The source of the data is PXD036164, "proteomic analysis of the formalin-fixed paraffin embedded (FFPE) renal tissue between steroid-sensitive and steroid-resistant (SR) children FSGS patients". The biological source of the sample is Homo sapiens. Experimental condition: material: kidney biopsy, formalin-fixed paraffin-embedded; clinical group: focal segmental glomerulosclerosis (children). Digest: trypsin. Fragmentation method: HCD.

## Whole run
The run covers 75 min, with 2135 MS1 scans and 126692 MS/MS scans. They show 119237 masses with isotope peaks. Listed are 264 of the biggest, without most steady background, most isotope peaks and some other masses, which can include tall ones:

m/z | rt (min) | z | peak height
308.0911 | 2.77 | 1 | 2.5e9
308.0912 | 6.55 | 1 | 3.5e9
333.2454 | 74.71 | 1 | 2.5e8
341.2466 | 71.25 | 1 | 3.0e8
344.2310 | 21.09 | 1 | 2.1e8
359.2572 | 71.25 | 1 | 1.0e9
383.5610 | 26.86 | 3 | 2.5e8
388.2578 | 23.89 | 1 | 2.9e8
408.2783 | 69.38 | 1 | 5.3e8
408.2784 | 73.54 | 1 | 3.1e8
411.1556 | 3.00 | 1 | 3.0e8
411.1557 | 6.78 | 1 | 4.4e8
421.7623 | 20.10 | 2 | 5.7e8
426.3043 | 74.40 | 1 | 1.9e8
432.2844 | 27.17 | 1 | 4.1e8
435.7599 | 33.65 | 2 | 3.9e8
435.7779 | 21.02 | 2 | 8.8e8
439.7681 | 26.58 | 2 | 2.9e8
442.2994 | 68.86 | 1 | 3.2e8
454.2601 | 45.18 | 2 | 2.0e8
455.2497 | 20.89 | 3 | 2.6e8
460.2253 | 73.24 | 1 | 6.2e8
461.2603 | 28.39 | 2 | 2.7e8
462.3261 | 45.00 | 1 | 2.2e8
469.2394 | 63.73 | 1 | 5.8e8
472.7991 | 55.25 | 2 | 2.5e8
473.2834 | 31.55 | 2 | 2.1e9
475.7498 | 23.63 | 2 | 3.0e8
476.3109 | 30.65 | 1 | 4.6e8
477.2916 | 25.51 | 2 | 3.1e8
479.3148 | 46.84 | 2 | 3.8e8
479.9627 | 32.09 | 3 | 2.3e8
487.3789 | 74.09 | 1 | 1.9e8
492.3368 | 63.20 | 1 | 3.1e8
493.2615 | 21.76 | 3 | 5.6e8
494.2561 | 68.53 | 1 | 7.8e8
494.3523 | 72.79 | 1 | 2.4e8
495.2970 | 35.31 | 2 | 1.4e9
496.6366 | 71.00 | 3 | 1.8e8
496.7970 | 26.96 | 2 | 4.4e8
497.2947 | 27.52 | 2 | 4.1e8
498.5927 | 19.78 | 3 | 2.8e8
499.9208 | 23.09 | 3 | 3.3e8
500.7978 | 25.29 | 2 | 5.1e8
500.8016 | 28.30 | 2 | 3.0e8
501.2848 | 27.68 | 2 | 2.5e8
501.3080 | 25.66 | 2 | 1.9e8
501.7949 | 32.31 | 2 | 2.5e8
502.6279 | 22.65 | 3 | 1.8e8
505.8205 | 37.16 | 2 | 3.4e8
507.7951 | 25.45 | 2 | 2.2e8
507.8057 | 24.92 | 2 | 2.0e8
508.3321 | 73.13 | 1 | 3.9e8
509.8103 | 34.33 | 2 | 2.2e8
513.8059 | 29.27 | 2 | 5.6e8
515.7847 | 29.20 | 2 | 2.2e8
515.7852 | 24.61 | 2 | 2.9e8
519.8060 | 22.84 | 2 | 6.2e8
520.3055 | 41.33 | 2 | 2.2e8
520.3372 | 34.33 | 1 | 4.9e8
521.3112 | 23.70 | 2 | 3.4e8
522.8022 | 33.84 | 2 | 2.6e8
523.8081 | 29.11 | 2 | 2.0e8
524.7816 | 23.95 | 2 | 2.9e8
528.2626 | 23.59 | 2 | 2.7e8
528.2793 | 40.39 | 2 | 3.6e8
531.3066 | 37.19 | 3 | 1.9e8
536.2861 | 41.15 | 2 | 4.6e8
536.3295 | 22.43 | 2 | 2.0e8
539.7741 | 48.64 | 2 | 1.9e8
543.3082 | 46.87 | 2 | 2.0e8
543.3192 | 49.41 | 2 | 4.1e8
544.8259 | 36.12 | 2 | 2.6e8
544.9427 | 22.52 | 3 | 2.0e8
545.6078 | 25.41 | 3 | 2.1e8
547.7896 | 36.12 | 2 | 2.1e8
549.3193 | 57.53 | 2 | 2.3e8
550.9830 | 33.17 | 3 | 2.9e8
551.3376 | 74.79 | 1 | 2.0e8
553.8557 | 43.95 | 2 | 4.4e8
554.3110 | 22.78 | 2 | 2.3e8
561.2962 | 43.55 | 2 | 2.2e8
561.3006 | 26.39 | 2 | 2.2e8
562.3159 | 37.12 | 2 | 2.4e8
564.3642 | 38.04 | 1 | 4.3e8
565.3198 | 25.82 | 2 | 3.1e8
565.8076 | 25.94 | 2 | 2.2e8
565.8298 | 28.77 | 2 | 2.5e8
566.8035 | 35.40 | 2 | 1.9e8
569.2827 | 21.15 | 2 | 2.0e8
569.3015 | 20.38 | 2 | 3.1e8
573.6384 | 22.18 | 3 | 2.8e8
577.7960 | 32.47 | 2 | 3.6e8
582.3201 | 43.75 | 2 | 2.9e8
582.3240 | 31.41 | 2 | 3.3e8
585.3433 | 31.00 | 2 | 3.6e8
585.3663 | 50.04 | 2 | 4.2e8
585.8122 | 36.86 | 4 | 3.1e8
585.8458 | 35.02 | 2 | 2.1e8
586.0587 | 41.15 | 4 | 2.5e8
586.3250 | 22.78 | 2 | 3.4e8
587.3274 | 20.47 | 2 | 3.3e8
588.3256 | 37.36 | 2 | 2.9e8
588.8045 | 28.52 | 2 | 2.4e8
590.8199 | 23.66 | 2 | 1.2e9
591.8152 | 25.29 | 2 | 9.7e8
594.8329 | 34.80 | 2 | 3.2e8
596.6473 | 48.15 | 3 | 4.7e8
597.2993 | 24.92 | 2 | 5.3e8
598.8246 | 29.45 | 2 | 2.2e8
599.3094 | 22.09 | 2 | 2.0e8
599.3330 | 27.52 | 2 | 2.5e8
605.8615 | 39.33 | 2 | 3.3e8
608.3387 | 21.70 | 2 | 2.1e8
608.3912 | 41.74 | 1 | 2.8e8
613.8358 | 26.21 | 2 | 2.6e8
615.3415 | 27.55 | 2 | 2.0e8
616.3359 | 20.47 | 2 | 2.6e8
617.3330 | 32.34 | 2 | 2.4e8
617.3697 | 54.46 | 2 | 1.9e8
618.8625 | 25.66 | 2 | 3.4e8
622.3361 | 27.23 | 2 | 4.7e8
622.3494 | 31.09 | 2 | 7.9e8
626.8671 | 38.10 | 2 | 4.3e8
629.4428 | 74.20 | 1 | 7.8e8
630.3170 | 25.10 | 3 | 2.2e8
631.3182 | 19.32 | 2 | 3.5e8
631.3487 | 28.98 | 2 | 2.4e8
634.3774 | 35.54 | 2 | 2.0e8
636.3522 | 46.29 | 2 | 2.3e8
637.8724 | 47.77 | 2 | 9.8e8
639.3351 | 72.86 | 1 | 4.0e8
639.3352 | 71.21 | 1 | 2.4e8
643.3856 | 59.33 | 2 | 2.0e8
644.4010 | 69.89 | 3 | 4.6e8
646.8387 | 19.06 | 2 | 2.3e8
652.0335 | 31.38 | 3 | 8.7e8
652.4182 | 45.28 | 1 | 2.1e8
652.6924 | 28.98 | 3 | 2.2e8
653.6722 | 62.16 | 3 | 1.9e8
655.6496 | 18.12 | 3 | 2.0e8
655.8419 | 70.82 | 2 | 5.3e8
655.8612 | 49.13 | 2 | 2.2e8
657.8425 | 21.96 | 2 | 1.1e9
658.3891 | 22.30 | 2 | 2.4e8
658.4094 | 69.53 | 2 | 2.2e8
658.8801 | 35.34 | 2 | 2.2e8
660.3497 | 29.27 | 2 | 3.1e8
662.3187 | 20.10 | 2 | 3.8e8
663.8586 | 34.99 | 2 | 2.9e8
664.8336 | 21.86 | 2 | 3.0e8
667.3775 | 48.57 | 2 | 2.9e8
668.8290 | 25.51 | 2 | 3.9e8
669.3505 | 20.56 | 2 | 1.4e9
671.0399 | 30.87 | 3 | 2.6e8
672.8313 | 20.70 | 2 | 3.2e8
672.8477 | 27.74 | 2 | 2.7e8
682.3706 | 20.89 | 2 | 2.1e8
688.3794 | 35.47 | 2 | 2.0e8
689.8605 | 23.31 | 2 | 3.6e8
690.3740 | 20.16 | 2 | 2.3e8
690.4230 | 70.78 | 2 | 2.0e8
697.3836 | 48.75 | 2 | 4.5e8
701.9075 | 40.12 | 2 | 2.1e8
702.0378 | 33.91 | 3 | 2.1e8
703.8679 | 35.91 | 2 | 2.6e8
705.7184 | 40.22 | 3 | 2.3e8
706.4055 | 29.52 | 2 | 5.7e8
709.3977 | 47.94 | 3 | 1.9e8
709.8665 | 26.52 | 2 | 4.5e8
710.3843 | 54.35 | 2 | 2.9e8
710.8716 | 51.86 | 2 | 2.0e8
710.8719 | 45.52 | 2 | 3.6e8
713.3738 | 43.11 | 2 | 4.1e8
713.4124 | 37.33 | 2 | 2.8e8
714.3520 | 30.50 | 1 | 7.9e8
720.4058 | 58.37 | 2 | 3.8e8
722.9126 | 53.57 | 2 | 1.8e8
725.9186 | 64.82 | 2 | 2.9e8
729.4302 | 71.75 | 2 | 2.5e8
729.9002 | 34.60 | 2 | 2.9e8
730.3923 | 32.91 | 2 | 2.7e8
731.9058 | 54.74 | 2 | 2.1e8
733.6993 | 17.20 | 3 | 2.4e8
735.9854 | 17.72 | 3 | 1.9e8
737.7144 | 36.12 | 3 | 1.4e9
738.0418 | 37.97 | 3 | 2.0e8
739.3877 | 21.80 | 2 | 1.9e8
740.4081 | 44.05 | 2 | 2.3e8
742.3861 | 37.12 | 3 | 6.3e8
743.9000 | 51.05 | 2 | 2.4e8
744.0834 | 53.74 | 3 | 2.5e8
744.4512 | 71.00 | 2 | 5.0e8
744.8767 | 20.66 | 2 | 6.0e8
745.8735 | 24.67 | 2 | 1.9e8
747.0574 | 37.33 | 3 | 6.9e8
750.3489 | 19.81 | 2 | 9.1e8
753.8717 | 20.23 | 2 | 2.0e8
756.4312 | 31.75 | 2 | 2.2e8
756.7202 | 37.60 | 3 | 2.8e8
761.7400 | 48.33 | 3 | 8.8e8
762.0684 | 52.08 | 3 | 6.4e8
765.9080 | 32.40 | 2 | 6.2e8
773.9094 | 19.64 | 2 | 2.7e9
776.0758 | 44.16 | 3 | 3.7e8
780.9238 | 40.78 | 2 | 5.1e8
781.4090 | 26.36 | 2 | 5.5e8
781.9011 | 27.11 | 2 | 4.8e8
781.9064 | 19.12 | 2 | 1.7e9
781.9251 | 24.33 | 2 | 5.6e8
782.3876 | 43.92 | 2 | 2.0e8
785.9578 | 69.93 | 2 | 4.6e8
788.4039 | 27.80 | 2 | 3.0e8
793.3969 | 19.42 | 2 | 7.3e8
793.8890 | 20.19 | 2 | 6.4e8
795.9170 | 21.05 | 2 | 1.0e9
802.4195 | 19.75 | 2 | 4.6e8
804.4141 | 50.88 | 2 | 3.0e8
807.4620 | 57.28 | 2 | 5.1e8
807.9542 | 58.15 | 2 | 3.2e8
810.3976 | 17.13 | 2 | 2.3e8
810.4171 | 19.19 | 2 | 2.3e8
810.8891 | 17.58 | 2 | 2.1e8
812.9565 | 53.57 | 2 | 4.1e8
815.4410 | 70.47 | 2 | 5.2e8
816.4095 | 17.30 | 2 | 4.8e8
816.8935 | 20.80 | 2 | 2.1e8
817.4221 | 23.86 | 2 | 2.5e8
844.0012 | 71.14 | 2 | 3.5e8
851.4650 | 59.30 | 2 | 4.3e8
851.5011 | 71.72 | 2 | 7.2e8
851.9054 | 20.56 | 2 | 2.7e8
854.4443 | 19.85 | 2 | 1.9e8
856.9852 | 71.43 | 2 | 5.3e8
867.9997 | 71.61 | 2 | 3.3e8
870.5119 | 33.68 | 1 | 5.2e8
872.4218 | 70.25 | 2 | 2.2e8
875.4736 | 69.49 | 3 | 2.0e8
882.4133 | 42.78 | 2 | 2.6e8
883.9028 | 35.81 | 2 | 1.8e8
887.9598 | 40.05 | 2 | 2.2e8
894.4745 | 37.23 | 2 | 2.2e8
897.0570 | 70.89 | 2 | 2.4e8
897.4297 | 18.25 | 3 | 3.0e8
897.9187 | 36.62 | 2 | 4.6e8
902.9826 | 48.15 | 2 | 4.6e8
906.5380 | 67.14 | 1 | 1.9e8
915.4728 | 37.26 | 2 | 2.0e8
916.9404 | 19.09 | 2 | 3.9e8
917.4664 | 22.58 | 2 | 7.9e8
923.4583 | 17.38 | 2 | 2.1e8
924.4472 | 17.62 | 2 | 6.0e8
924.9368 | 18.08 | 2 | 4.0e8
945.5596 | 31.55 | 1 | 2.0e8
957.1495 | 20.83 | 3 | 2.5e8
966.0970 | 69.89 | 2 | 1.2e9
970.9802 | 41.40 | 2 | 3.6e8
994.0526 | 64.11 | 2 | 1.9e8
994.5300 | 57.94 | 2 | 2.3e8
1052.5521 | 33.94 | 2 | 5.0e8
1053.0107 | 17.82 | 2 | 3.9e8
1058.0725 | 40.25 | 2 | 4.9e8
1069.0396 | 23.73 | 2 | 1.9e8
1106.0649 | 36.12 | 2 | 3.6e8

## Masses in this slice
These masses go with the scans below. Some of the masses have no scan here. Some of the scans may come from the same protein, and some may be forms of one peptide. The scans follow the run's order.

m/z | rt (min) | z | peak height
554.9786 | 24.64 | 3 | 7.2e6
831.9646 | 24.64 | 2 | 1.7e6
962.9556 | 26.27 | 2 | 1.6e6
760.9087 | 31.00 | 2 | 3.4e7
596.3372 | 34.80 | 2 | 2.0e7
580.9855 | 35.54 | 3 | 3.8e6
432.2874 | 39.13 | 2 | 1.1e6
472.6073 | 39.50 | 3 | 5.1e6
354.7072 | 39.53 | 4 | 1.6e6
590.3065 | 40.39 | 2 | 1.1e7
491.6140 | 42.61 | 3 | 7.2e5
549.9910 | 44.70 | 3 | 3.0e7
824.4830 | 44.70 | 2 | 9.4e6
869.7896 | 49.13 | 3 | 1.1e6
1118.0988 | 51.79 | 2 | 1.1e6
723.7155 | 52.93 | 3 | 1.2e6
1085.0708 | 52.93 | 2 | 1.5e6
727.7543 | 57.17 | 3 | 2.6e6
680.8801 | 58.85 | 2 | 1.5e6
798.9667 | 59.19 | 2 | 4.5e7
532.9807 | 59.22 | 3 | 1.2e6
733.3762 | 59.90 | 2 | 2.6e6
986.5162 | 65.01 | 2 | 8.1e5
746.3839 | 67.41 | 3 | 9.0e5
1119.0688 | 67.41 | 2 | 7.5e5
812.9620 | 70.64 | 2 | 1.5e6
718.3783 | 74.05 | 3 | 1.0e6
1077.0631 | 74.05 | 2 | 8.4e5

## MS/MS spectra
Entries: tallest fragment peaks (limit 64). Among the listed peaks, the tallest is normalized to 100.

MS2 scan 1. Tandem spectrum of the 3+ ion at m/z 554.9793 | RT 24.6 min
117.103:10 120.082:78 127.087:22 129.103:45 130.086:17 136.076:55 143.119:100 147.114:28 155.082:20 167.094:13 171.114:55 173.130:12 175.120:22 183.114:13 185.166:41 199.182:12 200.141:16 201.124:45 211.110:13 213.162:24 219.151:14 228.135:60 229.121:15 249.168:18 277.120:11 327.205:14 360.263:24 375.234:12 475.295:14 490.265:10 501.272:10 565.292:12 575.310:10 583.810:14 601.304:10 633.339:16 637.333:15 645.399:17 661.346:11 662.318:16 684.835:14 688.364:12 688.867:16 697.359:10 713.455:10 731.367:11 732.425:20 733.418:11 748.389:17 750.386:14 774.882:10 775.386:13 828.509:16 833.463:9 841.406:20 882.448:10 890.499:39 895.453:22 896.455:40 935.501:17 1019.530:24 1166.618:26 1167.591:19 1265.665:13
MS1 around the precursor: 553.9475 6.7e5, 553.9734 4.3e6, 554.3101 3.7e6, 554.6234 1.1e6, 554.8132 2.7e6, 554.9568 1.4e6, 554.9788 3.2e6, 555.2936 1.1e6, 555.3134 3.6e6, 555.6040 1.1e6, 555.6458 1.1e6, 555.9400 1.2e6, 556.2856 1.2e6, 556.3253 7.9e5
Fragment matches: 120.082 -> imm. F, 129.103 -> y1-H2O, 130.086 -> y1-NH3, 143.119 -> a2, 147.114 -> y1, 171.114 -> b2, 200.141 -> int(VQ-CO), 201.124 -> int(ID-CO), 228.135 -> int(VQ), 229.121 -> int(ID), 277.120 -> int(FE), 327.205 -> int(VVQ), 360.263 -> y3, 475.295 -> y4, 501.272 -> y10-H2O(2+), 583.810 -> y11(2+), 633.339 -> y12(2+), 645.399 -> y6, 688.364 -> y13-H2O(2+), 688.867 -> y13-NH3(2+), 697.359 -> y13(2+), 732.425 -> y7, 750.386 -> b15-NH3(2+), 833.463 -> y8, 890.499 -> y9, 1019.530 -> y10, 1166.618 -> y11, 1265.665 -> y12
Assignment: AVVQVFEGTSGIDAK(+14.02)K - 85% / something unlisted - 15%

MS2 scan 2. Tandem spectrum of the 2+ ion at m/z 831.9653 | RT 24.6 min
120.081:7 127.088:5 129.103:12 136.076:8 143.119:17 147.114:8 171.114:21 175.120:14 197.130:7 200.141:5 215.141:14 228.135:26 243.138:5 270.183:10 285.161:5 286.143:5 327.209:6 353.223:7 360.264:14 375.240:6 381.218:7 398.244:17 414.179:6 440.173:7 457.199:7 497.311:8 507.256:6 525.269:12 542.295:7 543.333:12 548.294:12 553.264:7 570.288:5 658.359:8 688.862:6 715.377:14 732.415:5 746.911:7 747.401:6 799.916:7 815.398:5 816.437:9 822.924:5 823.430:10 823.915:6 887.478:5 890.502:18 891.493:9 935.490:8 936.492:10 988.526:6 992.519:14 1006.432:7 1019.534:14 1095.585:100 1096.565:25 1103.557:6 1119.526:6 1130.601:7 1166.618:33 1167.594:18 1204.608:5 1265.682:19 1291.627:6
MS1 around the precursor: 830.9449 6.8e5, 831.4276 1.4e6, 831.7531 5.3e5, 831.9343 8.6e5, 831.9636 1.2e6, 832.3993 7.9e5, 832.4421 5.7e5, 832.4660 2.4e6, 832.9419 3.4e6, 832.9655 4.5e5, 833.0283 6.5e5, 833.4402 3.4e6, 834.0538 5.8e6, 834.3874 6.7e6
Same neutral mass as scan 1, in a different charge state and at about the same time. Shared peaks include that scan's b2, y1, y3, y9, y10, y11 and y12.
Fragment matches: 120.081 -> imm. F, 129.103 -> y1-H2O, 143.119 -> a2, 147.114 -> y1, 171.114 -> b2, 270.183 -> b3, 286.143 -> int(GID), 360.264 -> y3, 381.218 -> b4-NH3, 398.244 -> b4, 497.311 -> b5, 688.862 -> y13-NH3(2+), 746.911 -> y14(2+), 890.502 -> y9, 1019.534 -> y10, 1166.618 -> y11, 1265.682 -> y12
Assignment: AVVQVFEGTSGIDAK(+14.02)K - 85% / something unlisted - 15%

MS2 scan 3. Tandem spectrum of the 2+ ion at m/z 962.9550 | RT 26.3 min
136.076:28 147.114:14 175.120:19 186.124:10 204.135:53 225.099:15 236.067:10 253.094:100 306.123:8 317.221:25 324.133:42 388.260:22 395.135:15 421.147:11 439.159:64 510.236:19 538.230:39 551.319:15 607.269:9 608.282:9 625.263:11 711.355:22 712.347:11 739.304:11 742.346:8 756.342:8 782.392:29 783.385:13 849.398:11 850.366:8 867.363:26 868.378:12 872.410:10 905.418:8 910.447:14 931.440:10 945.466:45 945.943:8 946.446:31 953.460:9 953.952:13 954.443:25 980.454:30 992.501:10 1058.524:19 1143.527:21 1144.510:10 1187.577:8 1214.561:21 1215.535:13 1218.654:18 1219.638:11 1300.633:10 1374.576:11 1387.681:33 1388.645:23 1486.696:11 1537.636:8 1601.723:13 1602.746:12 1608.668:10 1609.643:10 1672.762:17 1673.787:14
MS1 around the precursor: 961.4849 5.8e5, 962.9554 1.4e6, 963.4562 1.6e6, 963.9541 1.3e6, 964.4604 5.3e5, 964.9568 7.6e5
Fragment matches: 136.076 -> imm. Y, 147.114 -> y1, 186.124 -> y2-H2O, 204.135 -> y2, 225.099 -> a2, 253.094 -> b2, 306.123 -> b3-H2O, 317.221 -> y3, 324.133 -> b3, 388.260 -> y4, 421.147 -> b4-H2O, 439.159 -> b4, 510.236 -> a5, 538.230 -> b5, 551.319 -> y5, 625.263 -> b6, 711.355 -> y6, 739.304 -> b7, 782.392 -> y7, 867.363 -> b8, 945.466 -> y8, 953.952 -> p-H2O(2+), 954.443 -> p-NH3(2+), 980.454 -> b9, 1058.524 -> y9, 1143.527 -> b10, 1214.561 -> b11, 1300.633 -> y11, 1374.576 -> b12, 1387.681 -> y12, 1537.636 -> b13, 1608.668 -> b14
Assignment: DHADVSNQLYAC(+57.02)YAIGK - 99%

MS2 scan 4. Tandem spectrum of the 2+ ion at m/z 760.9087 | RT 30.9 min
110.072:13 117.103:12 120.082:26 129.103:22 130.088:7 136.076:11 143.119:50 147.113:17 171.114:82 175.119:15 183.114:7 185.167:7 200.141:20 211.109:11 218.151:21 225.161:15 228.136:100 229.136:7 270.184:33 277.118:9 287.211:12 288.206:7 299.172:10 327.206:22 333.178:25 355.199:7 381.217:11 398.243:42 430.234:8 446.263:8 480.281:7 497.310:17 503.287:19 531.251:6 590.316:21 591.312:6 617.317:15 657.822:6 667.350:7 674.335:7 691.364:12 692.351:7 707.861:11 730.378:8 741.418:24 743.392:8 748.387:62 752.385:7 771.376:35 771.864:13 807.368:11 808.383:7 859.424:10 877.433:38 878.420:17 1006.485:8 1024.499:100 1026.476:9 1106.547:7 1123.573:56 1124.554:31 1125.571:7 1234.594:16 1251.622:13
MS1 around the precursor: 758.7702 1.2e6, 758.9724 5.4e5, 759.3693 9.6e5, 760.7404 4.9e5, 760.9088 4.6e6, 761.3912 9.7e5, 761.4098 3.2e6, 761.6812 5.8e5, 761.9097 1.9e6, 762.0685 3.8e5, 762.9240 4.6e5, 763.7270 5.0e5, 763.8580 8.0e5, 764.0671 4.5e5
Compared with scan 2, this peptide measures about 142.11 Da lighter. Recurring here: scan 2's b2, b3, b4, b5 and y1. Moved by the same mass: scan 2's y3 to 218.151 (y2 here), y9 to 748.387 (y8 here), y10 to 877.433 (y9 here), y11 to 1024.499 (y10 here), y12 to 1123.573 (y11 here).
Fragment matches: 120.082 -> imm. F, 129.103 -> y1-H2O, 130.088 -> y1-NH3, 143.119 -> a2, 147.113 -> y1, 171.114 -> b2, 200.141 -> y2-H2O, 218.151 -> y2, 228.136 -> int(VQ), 270.184 -> b3, 277.118 -> int(FE), 327.206 -> int(VVQ), 333.178 -> y3, 381.217 -> b4-NH3, 398.243 -> b4, 446.263 -> y4, 480.281 -> b5-NH3, 497.310 -> b5, 503.287 -> y5, 590.316 -> y6, 617.317 -> y12-H2O(2+), 674.335 -> y7-NH3, 691.364 -> y7, 730.378 -> y8-H2O, 748.387 -> y8, 752.385 -> p-NH3(2+), 859.424 -> y9-H2O, 877.433 -> y9, 1006.485 -> y10-H2O, 1024.499 -> y10, 1106.547 -> y11-NH3, 1123.573 -> y11, 1234.594 -> y12-NH3, 1251.622 -> y12
Assignment: AVVQVFEGTSGIDAK - 99%

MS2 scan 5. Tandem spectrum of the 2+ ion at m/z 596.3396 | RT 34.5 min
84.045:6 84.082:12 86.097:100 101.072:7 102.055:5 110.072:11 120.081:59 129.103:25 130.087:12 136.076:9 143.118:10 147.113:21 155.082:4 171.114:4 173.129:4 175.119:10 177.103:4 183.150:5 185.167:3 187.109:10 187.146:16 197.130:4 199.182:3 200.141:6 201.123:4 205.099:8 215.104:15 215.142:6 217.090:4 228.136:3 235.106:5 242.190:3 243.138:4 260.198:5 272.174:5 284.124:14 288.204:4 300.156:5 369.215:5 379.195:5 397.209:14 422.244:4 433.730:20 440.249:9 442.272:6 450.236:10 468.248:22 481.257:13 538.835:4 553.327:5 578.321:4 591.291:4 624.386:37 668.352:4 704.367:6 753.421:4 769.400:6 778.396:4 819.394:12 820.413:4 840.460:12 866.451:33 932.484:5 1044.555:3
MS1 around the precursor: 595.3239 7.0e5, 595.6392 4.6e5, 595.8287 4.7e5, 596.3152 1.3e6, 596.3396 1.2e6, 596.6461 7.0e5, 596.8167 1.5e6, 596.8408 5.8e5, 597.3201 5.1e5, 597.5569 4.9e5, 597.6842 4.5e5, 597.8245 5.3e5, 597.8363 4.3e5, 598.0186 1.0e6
Fragment matches: nothing assigned
Assignment: no reliable match

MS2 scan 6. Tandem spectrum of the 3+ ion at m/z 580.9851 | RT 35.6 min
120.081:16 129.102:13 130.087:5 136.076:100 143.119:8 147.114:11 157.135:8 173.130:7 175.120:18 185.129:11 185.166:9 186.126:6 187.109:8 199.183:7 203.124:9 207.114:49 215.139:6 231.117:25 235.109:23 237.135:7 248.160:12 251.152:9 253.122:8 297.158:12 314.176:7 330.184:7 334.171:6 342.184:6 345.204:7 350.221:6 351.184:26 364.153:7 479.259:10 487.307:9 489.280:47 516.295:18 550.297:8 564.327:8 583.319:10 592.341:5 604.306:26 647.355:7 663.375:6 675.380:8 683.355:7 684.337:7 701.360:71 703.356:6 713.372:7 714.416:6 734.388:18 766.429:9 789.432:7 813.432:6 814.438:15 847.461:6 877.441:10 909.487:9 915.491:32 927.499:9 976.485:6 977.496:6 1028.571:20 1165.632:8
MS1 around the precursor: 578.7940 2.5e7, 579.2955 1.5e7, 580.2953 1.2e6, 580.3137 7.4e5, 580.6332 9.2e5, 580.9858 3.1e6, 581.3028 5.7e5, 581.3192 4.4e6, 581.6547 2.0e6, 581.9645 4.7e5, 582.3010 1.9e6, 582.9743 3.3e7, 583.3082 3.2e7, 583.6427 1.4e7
Fragment matches: 136.076 -> imm. Y, 175.120 -> y1, 207.114 -> a2, 215.139 -> int(LT), 235.109 -> b2, 237.135 -> int(VH), 251.152 -> int(HL), 350.221 -> int(IVH), 351.184 -> y6(2+), 364.153 -> b3, 489.280 -> y4, 583.319 -> y10(2+), 604.306 -> y5, 683.355 -> y6-H2O, 684.337 -> y6-NH3, 701.360 -> y6, 713.372 -> b6, 789.432 -> y14(2+), 814.438 -> y7, 909.487 -> b8-H2O, 915.491 -> y8, 927.499 -> b8, 1028.571 -> y9, 1165.632 -> y10
Assignment: YAEIVHLTLPDGTK(+27.99)R - 90%

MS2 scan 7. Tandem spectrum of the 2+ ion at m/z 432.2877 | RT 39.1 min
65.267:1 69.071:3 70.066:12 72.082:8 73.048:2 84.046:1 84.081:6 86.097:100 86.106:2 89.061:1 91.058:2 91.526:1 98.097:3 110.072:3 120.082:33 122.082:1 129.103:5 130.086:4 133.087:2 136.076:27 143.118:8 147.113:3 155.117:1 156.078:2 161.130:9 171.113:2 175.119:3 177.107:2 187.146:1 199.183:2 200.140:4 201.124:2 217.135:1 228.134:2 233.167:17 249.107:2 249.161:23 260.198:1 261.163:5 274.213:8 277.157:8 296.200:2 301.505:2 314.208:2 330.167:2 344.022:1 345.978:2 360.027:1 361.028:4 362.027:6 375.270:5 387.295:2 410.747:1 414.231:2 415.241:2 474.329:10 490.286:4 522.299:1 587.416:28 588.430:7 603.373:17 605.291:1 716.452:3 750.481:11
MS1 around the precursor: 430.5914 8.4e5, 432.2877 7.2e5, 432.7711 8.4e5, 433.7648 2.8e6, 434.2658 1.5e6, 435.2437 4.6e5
Fragment matches: 84.081 -> imm. K-NH3, 86.097 -> imm. L/I, 129.103 -> y1-H2O, 130.086 -> y1-NH3, 136.076 -> imm. Y, 147.113 -> y1, 249.161 -> a2, 277.157 -> b2, 474.329 -> y4, 587.416 -> y5, 750.481 -> y6
Assignment: IYLLLTK - 90%

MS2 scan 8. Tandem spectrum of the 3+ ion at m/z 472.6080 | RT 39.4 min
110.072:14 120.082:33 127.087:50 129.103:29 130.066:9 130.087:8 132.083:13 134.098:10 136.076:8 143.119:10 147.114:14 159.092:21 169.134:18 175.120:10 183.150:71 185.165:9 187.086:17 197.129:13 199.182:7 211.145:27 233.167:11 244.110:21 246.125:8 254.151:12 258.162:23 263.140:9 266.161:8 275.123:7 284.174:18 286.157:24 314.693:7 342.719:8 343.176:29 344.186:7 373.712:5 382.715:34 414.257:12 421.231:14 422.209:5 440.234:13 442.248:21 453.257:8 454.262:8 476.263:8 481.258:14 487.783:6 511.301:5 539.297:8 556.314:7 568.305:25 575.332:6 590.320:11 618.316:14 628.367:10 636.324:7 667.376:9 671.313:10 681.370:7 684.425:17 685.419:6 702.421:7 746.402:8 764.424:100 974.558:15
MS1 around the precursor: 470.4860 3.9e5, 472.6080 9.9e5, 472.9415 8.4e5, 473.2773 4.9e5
Fragment matches: 110.072 -> imm. H, 120.082 -> imm. F, 129.103 -> y1-H2O, 130.087 -> y1-NH3, 147.114 -> y1, 159.092 -> imm. W, 169.134 -> int(VP-CO), 183.150 -> int(PI-CO), 197.129 -> int(VP), 211.145 -> int(PI), 244.110 -> int(WG), 254.151 -> int(GVP), 258.162 -> a2, 266.161 -> y2-H2O, 284.174 -> y2, 286.157 -> b2, 343.176 -> b3, 382.715 -> y6(2+), 421.231 -> y3, 440.234 -> int(WGVP), 442.248 -> b4, 481.258 -> int(PVFH), 487.783 -> y8(2+), 539.297 -> b5, 568.305 -> y4, 618.316 -> int(PVFHH), 667.376 -> y5, 764.424 -> y6, 974.558 -> y8
Assignment: VWGVPIPVFHHK - 99%

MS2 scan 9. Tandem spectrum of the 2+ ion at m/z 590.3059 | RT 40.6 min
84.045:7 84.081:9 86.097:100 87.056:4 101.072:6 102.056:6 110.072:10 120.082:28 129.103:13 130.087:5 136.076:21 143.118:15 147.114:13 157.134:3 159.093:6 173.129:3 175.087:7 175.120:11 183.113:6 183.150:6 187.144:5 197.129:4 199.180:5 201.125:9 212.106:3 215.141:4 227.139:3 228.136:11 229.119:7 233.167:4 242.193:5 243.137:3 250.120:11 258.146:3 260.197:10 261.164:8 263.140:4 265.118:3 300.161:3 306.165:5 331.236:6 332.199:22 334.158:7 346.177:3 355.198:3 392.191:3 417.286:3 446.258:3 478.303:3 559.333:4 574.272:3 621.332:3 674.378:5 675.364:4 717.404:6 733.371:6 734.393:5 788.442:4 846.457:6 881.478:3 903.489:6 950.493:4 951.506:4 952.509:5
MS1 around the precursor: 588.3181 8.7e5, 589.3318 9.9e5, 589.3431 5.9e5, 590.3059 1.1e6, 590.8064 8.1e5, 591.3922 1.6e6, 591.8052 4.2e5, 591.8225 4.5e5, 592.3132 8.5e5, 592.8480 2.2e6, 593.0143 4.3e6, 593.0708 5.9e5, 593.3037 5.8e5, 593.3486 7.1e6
Fragment matches: nothing assigned
Assignment: no confident match

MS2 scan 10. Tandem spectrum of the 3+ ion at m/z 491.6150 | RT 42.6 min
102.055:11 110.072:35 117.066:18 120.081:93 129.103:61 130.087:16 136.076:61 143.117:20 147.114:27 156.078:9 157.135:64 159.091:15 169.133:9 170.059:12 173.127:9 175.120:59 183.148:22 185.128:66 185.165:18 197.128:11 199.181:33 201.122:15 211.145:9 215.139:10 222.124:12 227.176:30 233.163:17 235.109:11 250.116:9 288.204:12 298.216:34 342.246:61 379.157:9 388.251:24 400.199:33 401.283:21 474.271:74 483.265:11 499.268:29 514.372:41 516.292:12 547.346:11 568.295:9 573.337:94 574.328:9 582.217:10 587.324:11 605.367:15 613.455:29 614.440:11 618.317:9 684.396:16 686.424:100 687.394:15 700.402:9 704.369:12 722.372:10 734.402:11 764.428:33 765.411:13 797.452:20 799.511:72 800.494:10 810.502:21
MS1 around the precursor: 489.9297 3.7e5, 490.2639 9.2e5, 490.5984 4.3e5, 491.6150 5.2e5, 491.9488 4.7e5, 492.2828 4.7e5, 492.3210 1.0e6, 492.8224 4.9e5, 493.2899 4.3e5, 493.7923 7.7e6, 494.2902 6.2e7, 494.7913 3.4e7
Fragment matches: 110.072 -> imm. H, 120.081 -> imm. F, 129.103 -> a1, 130.087 -> y1-NH3, 147.114 -> y1, 159.091 -> imm. W, 400.199 -> b3, 499.268 -> b4, 568.295 -> y4, 618.317 -> int(PVFHH), 764.428 -> y6
Assignment: (+57.02)-VWGVPIPVFHHK - 40% / something unlisted - 60%

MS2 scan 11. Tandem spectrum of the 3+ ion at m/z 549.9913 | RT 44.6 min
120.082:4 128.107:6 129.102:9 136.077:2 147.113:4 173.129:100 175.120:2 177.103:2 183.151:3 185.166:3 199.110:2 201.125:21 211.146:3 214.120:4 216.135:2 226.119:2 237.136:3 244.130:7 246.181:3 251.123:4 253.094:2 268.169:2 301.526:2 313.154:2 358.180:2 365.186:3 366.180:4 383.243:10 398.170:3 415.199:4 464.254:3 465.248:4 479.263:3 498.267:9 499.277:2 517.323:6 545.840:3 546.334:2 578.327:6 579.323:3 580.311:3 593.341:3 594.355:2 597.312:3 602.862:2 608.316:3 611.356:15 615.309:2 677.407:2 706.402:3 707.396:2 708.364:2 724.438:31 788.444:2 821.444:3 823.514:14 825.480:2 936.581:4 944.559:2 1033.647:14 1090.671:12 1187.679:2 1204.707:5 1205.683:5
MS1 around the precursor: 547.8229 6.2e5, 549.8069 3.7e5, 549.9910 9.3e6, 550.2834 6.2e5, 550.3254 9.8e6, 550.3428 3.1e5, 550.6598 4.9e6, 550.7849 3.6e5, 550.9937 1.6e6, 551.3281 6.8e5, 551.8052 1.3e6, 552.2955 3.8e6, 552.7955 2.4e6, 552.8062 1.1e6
Fragment matches: 129.102 -> y1-H2O, 147.113 -> y1, 173.129 -> a2, 183.151 -> int(PL-CO), 201.125 -> b2, 211.146 -> int(PL), 214.120 -> int(VN), 226.119 -> int(VSG-H2O), 237.136 -> int(HV), 244.130 -> int(VSG), 246.181 -> y2, 253.094 -> int(DH), 268.169 -> int(GPL), 366.180 -> int(LDH), 383.243 -> y3, 465.248 -> int(LDHV), 479.263 -> int(ILDH), 498.267 -> y4, 517.323 -> y9(2+), 545.840 -> y10(2+), 593.341 -> y5-H2O, 594.355 -> y11-NH3(2+), 597.312 -> b7-H2O, 602.862 -> y11(2+), 611.356 -> y5, 615.309 -> b7, 707.396 -> y6-NH3, 724.438 -> y6, 823.514 -> y7, 936.581 -> y8, 1033.647 -> y9, 1090.671 -> y10, 1187.679 -> y11-NH3, 1204.707 -> y11
Assignment: TVSGVNGPLVILDHVK - 99%

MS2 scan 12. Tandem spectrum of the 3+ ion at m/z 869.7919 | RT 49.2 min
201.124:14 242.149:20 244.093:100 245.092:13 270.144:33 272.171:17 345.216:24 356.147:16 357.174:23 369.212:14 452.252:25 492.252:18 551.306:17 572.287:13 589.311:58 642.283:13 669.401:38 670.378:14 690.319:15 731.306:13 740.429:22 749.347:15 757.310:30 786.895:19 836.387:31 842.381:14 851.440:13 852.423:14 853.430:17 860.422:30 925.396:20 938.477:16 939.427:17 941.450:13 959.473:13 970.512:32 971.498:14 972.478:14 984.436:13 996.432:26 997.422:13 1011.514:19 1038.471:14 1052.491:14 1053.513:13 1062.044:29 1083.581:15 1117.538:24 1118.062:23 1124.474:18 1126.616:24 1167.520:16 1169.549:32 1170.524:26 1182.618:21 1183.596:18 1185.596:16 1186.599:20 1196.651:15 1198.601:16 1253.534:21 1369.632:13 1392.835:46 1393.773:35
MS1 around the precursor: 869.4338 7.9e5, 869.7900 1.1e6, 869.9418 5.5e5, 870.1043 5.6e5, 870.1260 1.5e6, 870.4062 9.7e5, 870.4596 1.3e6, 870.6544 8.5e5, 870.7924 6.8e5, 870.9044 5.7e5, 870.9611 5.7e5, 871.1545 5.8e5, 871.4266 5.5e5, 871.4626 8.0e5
Fragment matches: nothing assigned
Assignment: no confident match

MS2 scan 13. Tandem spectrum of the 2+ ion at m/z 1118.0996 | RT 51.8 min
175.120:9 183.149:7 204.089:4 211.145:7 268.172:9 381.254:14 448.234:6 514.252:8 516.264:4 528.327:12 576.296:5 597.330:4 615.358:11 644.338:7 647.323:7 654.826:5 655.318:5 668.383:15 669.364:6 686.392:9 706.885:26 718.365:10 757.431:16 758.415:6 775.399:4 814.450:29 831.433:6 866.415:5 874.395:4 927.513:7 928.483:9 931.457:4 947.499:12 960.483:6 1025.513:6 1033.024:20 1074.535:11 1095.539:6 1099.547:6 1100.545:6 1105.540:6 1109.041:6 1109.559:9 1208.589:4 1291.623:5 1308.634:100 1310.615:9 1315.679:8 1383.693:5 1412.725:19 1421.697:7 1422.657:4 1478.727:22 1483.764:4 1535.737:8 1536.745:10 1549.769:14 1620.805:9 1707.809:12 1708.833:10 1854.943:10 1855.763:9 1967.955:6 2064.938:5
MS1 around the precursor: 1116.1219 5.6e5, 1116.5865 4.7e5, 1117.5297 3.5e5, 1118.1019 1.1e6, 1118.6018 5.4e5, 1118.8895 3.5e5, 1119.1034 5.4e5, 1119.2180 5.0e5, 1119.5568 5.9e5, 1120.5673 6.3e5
Fragment matches: 175.120 -> y1, 183.149 -> int(PI-CO), 211.145 -> int(PI), 381.254 -> b3, 448.234 -> y3, 528.327 -> b4, 576.296 -> y4, 597.330 -> b5-H2O, 615.358 -> b5, 647.323 -> y5, 654.826 -> y11(2+), 668.383 -> b6-H2O, 686.392 -> b6, 718.365 -> y6, 757.431 -> b7, 775.399 -> y14(2+), 814.450 -> b8, 927.513 -> b9, 960.483 -> y8, 1033.024 -> y19(2+), 1074.535 -> y9, 1109.559 -> p-NH3(2+), 1291.623 -> y11-NH3, 1308.634 -> y11, 1478.727 -> y13, 1549.769 -> y14, 1620.805 -> y15, 1854.943 -> y17
Assignment: (+57.02)-IPIFSAAGLPHNEIAAQIC(+57.02)R - 75% / something unlisted - 25%

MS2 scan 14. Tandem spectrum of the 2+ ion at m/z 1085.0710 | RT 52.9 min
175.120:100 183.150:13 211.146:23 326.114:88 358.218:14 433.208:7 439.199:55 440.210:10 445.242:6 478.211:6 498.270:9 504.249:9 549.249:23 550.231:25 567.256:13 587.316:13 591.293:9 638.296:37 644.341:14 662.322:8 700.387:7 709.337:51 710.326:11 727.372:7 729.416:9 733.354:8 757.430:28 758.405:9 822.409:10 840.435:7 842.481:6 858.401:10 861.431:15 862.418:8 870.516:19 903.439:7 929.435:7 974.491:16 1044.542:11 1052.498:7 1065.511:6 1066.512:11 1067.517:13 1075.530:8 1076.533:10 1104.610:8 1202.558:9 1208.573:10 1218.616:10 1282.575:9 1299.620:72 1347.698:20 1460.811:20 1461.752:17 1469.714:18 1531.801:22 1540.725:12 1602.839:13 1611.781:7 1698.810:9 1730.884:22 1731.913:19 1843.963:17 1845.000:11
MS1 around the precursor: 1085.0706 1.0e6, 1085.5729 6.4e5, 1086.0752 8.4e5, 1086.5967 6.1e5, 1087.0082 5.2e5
Fragment matches: 175.120 -> y1, 183.150 -> a2, 211.146 -> b2, 326.114 -> y2, 439.199 -> y3, 445.242 -> int(PIFS), 549.249 -> y4-H2O, 550.231 -> y4-NH3, 567.256 -> y4, 587.316 -> int(PIFSAA), 591.293 -> int(PHNEI), 638.296 -> y5, 662.322 -> int(PHNEIA), 709.337 -> y6, 757.430 -> b8, 822.409 -> y7, 870.516 -> b9, 1065.511 -> y9, 1076.533 -> p-NH3(2+), 1104.610 -> b11, 1202.558 -> y10, 1282.575 -> y11-NH3, 1299.620 -> y11, 1347.698 -> b13, 1460.811 -> b14, 1469.714 -> y13, 1531.801 -> b15, 1540.725 -> y14, 1602.839 -> b16, 1611.781 -> y15, 1698.810 -> y16
Assignment: IPIFSAAGLPHNEIAAQIC(+47.98)R - 90%

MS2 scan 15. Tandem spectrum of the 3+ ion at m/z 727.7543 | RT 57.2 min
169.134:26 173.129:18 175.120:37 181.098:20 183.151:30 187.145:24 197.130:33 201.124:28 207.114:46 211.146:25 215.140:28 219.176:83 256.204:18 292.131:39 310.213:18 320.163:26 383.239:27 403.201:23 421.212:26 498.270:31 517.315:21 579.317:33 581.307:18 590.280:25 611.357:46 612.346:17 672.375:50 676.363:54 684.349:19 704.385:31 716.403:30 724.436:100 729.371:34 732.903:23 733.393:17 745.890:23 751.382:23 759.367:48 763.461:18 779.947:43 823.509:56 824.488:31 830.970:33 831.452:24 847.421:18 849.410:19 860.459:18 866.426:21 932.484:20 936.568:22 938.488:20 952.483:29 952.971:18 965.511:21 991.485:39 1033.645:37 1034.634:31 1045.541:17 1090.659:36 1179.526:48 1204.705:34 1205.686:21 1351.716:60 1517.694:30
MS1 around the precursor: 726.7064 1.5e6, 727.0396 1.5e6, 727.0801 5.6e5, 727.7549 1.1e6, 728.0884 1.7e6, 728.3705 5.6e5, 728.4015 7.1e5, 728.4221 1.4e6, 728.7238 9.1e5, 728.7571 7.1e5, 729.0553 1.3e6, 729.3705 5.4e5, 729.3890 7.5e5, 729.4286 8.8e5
Fragment matches: 187.145 -> a2, 197.130 -> b2-H2O, 215.140 -> b2, 310.213 -> int(PLV), 383.239 -> y3, 403.201 -> int(TYK(+27.99)-H2O), 421.212 -> int(TYK(+27.99)), 498.270 -> y4, 517.315 -> y9(2+), 611.357 -> y5, 672.375 -> y13-NH3(2+), 716.403 -> b6-H2O, 724.436 -> y6, 823.509 -> y7, 824.488 -> y16(2+), 860.459 -> b8-H2O, 1033.645 -> y9, 1090.659 -> y10, 1204.705 -> y11
Assignment: LTYK(+27.99)TVSGVNGPLVILDHVK - 35% / something unlisted - 65%

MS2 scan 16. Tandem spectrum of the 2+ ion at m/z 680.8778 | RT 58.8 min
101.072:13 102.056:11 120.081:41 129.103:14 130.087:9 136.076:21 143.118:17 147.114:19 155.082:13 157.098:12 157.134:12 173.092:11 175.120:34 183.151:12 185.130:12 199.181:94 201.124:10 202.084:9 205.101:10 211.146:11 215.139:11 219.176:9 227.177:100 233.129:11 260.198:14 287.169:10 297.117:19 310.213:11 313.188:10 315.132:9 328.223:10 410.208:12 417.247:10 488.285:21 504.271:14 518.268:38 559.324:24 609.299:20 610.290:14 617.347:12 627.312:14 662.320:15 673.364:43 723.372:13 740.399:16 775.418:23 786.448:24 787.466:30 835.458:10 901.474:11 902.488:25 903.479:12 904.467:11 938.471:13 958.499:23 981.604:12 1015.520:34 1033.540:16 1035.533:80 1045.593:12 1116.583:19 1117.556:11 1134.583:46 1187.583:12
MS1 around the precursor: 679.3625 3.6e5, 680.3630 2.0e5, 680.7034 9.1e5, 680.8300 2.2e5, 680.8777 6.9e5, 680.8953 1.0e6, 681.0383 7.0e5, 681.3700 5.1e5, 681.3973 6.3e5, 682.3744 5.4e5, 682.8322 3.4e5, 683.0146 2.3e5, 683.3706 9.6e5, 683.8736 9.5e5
Fragment matches: 102.056 -> imm. E, 129.103 -> y1-H2O, 130.087 -> y1-NH3, 147.114 -> y1, 199.181 -> a2, 227.177 -> b2, 260.198 -> y2, 310.213 -> b3-H2O, 328.223 -> b3, 504.271 -> y4, 617.347 -> y5, 787.466 -> y7, 902.488 -> y8, 1015.520 -> y9-H2O, 1033.540 -> y9, 1116.583 -> y10-H2O, 1117.556 -> y10-NH3, 1134.583 -> y10
Assignment: ILTMDGLIEDIK - 99%
Further peaks fit a co-eluting peptide: EANLQALIATGGDINAAIER, charge 3, m/z 680.70; its peaks: 175.120 -> y1, 315.132 -> b3, 417.247 -> y3, 488.285 -> y4, 559.324 -> y5, 627.312 -> b6, 673.364 -> y6, 740.399 -> b7, 786.448 -> y7, 901.474 -> y8, 958.499 -> y9

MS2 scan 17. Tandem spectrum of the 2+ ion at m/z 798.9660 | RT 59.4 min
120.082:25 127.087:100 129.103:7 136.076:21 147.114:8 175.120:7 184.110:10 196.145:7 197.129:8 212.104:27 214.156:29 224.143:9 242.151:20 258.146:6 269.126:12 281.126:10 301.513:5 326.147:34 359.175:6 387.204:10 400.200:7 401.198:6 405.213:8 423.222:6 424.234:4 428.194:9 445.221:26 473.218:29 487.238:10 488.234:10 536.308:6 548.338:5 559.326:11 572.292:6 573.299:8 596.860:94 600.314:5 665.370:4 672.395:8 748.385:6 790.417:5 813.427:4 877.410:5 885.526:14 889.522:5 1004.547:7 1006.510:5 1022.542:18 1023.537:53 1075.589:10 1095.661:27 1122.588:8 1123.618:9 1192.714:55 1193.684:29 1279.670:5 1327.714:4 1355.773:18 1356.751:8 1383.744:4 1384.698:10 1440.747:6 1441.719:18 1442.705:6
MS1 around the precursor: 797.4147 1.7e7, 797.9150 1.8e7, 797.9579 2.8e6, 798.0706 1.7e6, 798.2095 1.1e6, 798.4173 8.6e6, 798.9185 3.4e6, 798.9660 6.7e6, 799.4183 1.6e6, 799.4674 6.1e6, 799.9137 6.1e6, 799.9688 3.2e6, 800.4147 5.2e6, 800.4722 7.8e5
Fragment matches: 136.076 -> imm. Y, 175.120 -> y1, 214.156 -> a2, 224.143 -> b2-H2O, 242.151 -> b2, 387.204 -> b3-H2O, 405.213 -> b3, 548.338 -> y10(2+), 559.326 -> y5, 596.860 -> y11(2+), 672.395 -> y6, 885.526 -> y8, 1095.661 -> y10, 1192.714 -> y11, 1355.773 -> y12
Assignment: QIYPPINVLPSLSR - 99%

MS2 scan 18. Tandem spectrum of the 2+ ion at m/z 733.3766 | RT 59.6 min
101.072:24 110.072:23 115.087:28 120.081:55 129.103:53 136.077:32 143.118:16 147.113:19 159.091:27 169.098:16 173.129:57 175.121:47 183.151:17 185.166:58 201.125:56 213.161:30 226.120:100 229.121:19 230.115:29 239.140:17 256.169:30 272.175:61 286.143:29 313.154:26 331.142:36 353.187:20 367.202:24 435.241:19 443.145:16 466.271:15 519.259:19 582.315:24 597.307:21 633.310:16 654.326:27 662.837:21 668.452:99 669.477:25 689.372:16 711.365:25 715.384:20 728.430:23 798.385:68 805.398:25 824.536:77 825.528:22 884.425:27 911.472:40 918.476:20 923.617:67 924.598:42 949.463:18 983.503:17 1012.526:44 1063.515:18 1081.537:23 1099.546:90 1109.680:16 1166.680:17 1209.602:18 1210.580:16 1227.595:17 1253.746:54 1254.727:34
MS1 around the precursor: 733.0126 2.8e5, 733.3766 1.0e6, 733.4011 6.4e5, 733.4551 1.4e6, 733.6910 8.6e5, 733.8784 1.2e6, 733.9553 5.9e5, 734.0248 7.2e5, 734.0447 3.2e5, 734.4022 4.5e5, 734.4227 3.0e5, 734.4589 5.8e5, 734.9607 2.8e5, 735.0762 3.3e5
Fragment matches: 101.072 -> imm. Q, 120.081 -> imm. F, 136.077 -> imm. Y, 175.121 -> y1, 239.140 -> b2, 272.175 -> y2, 313.154 -> int(PQS), 367.202 -> b3, 435.241 -> y3, 582.315 -> y4, 654.326 -> y11-NH3(2+), 662.837 -> y11(2+), 711.365 -> y5, 798.385 -> y6, 911.472 -> y7, 1012.526 -> y8, 1081.537 -> y9-H2O, 1099.546 -> y9, 1209.602 -> y10-H2O, 1210.580 -> y10-NH3, 1227.595 -> y10
Assignment: (+27.99)-IPQSTLSEFYPR - 85% / something unlisted - 15%

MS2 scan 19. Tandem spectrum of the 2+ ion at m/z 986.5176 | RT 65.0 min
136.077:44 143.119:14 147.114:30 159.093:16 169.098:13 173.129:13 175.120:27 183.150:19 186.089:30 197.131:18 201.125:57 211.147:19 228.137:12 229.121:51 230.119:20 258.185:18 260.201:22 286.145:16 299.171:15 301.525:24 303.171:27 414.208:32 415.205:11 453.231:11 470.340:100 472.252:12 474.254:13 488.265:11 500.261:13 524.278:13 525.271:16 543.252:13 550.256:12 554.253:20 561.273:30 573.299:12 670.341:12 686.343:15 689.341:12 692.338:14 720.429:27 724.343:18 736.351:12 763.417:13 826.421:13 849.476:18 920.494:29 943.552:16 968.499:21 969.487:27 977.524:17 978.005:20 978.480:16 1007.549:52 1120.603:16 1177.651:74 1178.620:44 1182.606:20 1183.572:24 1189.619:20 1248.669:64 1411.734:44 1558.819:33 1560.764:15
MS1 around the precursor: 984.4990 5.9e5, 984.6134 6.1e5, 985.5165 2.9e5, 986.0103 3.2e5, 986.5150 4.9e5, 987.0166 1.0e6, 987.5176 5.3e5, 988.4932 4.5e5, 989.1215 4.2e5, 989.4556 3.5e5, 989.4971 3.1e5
Fragment matches: 136.077 -> imm. Y, 147.114 -> y1, 183.150 -> int(PI-CO), 186.089 -> int(GQ), 201.125 -> a2, 211.147 -> int(PI), 229.121 -> b2, 260.201 -> y2, 286.145 -> b3, 299.171 -> int(LGQ), 414.208 -> b4, 470.340 -> y4, 543.252 -> b5-H2O, 561.273 -> b5, 720.429 -> y6, 724.343 -> b6, 849.476 -> y7, 920.494 -> y8, 977.524 -> p-H2O(2+), 978.005 -> p-NH3(2+), 1007.549 -> y9, 1120.603 -> y10, 1177.651 -> y11, 1248.669 -> y12, 1411.734 -> y13, 1558.819 -> y14
Assignment: DLGQFYAGLSAESYPIIK - 99%

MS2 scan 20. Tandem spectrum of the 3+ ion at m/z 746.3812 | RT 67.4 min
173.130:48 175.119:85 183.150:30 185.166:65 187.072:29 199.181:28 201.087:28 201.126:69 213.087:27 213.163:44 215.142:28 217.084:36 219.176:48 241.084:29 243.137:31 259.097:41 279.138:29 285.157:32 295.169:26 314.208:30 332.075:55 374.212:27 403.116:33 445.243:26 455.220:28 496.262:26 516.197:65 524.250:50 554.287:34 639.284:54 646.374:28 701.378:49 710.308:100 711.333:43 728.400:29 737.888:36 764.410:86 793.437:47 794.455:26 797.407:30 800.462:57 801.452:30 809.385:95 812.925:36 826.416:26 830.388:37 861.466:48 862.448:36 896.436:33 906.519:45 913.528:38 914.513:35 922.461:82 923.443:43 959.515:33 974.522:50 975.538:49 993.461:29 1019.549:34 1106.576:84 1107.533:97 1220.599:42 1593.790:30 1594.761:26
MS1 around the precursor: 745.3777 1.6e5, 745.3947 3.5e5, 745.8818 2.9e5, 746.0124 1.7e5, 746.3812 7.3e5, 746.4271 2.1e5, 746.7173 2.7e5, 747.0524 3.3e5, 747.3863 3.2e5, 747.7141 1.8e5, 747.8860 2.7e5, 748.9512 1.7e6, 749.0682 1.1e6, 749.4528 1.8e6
Fragment matches: 175.119 -> y1, 516.197 -> b5, 524.250 -> y4, 639.284 -> y5, 710.308 -> b7, 764.410 -> y14(2+), 809.385 -> y7, 812.925 -> y15(2+), 861.466 -> y16(2+), 922.461 -> y8
Assignment: GAEEEPPPPLQAVLVADSFDR - 90%

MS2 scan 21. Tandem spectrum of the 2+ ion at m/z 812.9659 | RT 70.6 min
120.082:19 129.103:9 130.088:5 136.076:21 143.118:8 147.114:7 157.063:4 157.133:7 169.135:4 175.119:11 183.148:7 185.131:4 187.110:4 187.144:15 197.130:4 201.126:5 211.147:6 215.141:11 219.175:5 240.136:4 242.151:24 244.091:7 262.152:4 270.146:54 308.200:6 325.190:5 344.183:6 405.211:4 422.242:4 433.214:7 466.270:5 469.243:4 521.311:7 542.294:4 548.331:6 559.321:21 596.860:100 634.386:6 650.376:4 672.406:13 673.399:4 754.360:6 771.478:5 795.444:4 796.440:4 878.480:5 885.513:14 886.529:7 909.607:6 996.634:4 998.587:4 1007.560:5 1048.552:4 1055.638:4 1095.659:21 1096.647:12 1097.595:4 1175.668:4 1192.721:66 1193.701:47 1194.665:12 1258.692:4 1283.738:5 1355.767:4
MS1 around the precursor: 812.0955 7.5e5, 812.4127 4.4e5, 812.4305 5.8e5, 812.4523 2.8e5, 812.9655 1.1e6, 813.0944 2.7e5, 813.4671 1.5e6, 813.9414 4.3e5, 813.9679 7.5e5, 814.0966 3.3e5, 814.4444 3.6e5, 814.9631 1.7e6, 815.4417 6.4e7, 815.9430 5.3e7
Against scan 17, this peptide measures about 28.00 Da heavier. Shared peaks include scan 17's y5, y6, y8, y10, y10(2+), y11, y11(2+) and y12. Moved by the same mass: that scan's b2 to 270.146, b3 to 433.214.
Fragment matches: 136.076 -> imm. Y, 157.063 -> b1, 175.119 -> y1, 183.148 -> int(PI-CO), 201.126 -> int(SL), 211.147 -> int(PI), 242.151 -> a2, 262.152 -> y2, 270.146 -> b2, 308.200 -> int(PPI), 325.190 -> int(PIN), 405.211 -> a3, 422.242 -> int(PPIN), 433.214 -> b3, 521.311 -> int(PPINV), 542.294 -> y5-NH3, 548.331 -> y10(2+), 559.321 -> y5, 596.860 -> y11(2+), 672.406 -> y6, 771.478 -> y7, 885.513 -> y8, 998.587 -> y9, 1095.659 -> y10, 1175.668 -> y11-NH3, 1192.721 -> y11, 1355.767 -> y12
Assignment: (+27.99)-QIYPPINVLPSLSR - 90%

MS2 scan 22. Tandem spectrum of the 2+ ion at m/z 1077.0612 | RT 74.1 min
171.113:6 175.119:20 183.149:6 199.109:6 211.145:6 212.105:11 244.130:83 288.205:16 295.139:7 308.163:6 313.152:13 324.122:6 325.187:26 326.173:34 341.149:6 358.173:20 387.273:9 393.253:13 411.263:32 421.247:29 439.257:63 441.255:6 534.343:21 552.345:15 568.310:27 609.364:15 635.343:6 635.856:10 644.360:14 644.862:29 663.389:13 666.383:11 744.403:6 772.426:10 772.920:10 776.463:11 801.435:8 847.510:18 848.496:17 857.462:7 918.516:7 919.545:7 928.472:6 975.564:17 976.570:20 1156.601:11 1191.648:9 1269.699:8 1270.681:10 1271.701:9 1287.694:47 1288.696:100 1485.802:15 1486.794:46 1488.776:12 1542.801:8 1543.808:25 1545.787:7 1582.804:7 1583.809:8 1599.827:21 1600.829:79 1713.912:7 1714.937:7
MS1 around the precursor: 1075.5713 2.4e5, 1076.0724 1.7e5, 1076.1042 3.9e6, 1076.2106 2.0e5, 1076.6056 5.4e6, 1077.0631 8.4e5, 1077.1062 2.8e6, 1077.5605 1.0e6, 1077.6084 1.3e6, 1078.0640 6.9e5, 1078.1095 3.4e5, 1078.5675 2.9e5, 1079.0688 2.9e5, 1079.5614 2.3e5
Fragment matches: 244.130 -> y2, 341.149 -> y3-NH3, 358.173 -> y3, 568.310 -> y5, 666.383 -> b7, 928.472 -> b9, 1156.601 -> b11
Assignment: GPVVLAEDFLDIMGQPINPQ - 85% / something unlisted - 15%

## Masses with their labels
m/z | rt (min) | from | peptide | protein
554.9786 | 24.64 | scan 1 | AVVQVFEGTSGIDAK(+14.02)K | ATP6V1B2
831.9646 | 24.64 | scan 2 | AVVQVFEGTSGIDAK(+14.02)K | ATP6V1B2
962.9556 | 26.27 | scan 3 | DHADVSNQLYAC(+57.02)YAIGK | ATP6V1B2
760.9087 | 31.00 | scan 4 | AVVQVFEGTSGIDAK | ATP6V1B2
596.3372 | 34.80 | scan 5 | unassigned | -
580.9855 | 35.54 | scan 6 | YAEIVHLTLPDGTK(+27.99)R | ATP6V1B2
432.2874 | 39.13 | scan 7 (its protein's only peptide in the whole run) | IYLLLTK | TLR10 (rests on one peptide)
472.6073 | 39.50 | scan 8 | VWGVPIPVFHHK | IARS2
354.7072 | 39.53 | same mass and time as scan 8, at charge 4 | VWGVPIPVFHHK | IARS2
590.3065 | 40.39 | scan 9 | unassigned | -
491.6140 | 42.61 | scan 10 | (+57.02)-VWGVPIPVFHHK (only a guess) | IARS2, if the peptide is right
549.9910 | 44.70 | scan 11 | TVSGVNGPLVILDHVK | ATP6V1B2
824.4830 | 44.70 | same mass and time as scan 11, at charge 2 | TVSGVNGPLVILDHVK | ATP6V1B2
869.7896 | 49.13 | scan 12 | unassigned | -
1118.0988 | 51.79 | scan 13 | (+57.02)-IPIFSAAGLPHNEIAAQIC(+57.02)R (uncertain) | ATP6V1B2 (or a close relative), if the peptide is right
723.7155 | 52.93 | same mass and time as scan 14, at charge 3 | IPIFSAAGLPHNEIAAQIC(+47.98)R | ATP6V1B2 (or a close relative)
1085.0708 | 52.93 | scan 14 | IPIFSAAGLPHNEIAAQIC(+47.98)R | ATP6V1B2 (or a close relative)
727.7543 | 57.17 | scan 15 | LTYK(+27.99)TVSGVNGPLVILDHVK (only a guess) | ATP6V1B2, if the peptide is right
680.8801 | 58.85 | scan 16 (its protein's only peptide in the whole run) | ILTMDGLIEDIK | MRPS21 (rests on one peptide)
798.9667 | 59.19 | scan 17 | QIYPPINVLPSLSR | ATP6V1B2 (or a close relative)
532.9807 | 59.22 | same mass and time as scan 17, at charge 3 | QIYPPINVLPSLSR | ATP6V1B2 (or a close relative)
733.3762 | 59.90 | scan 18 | (+27.99)-IPQSTLSEFYPR | ATP6V1B2
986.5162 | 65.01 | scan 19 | DLGQFYAGLSAESYPIIK | EPM2AIP1
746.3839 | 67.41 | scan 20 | GAEEEPPPPLQAVLVADSFDR | EIF2B5
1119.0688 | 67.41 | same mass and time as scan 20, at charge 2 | GAEEEPPPPLQAVLVADSFDR | EIF2B5
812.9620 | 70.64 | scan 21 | (+27.99)-QIYPPINVLPSLSR | ATP6V1B2 (or a close relative)
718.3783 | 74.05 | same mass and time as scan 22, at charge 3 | GPVVLAEDFLDIMGQPINPQ | ATP6V1B2
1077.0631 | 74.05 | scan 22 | GPVVLAEDFLDIMGQPINPQ | ATP6V1B2

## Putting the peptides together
- Scans 1, 2, 3, 4, 6, 11, 14, 17, 18, 21 and 22: 9 peptides of V-type proton ATPase subunit B, brain isoform (ATP6V1B2, P21281). These scans cover residues 49-64, 68-82, 94-109, 142-161, 189-208, 387-400, 414-430 and 495-506 of its 511 residues. 2 of the peptides could also come from a close relative. Scans 13 and 15 may belong here too.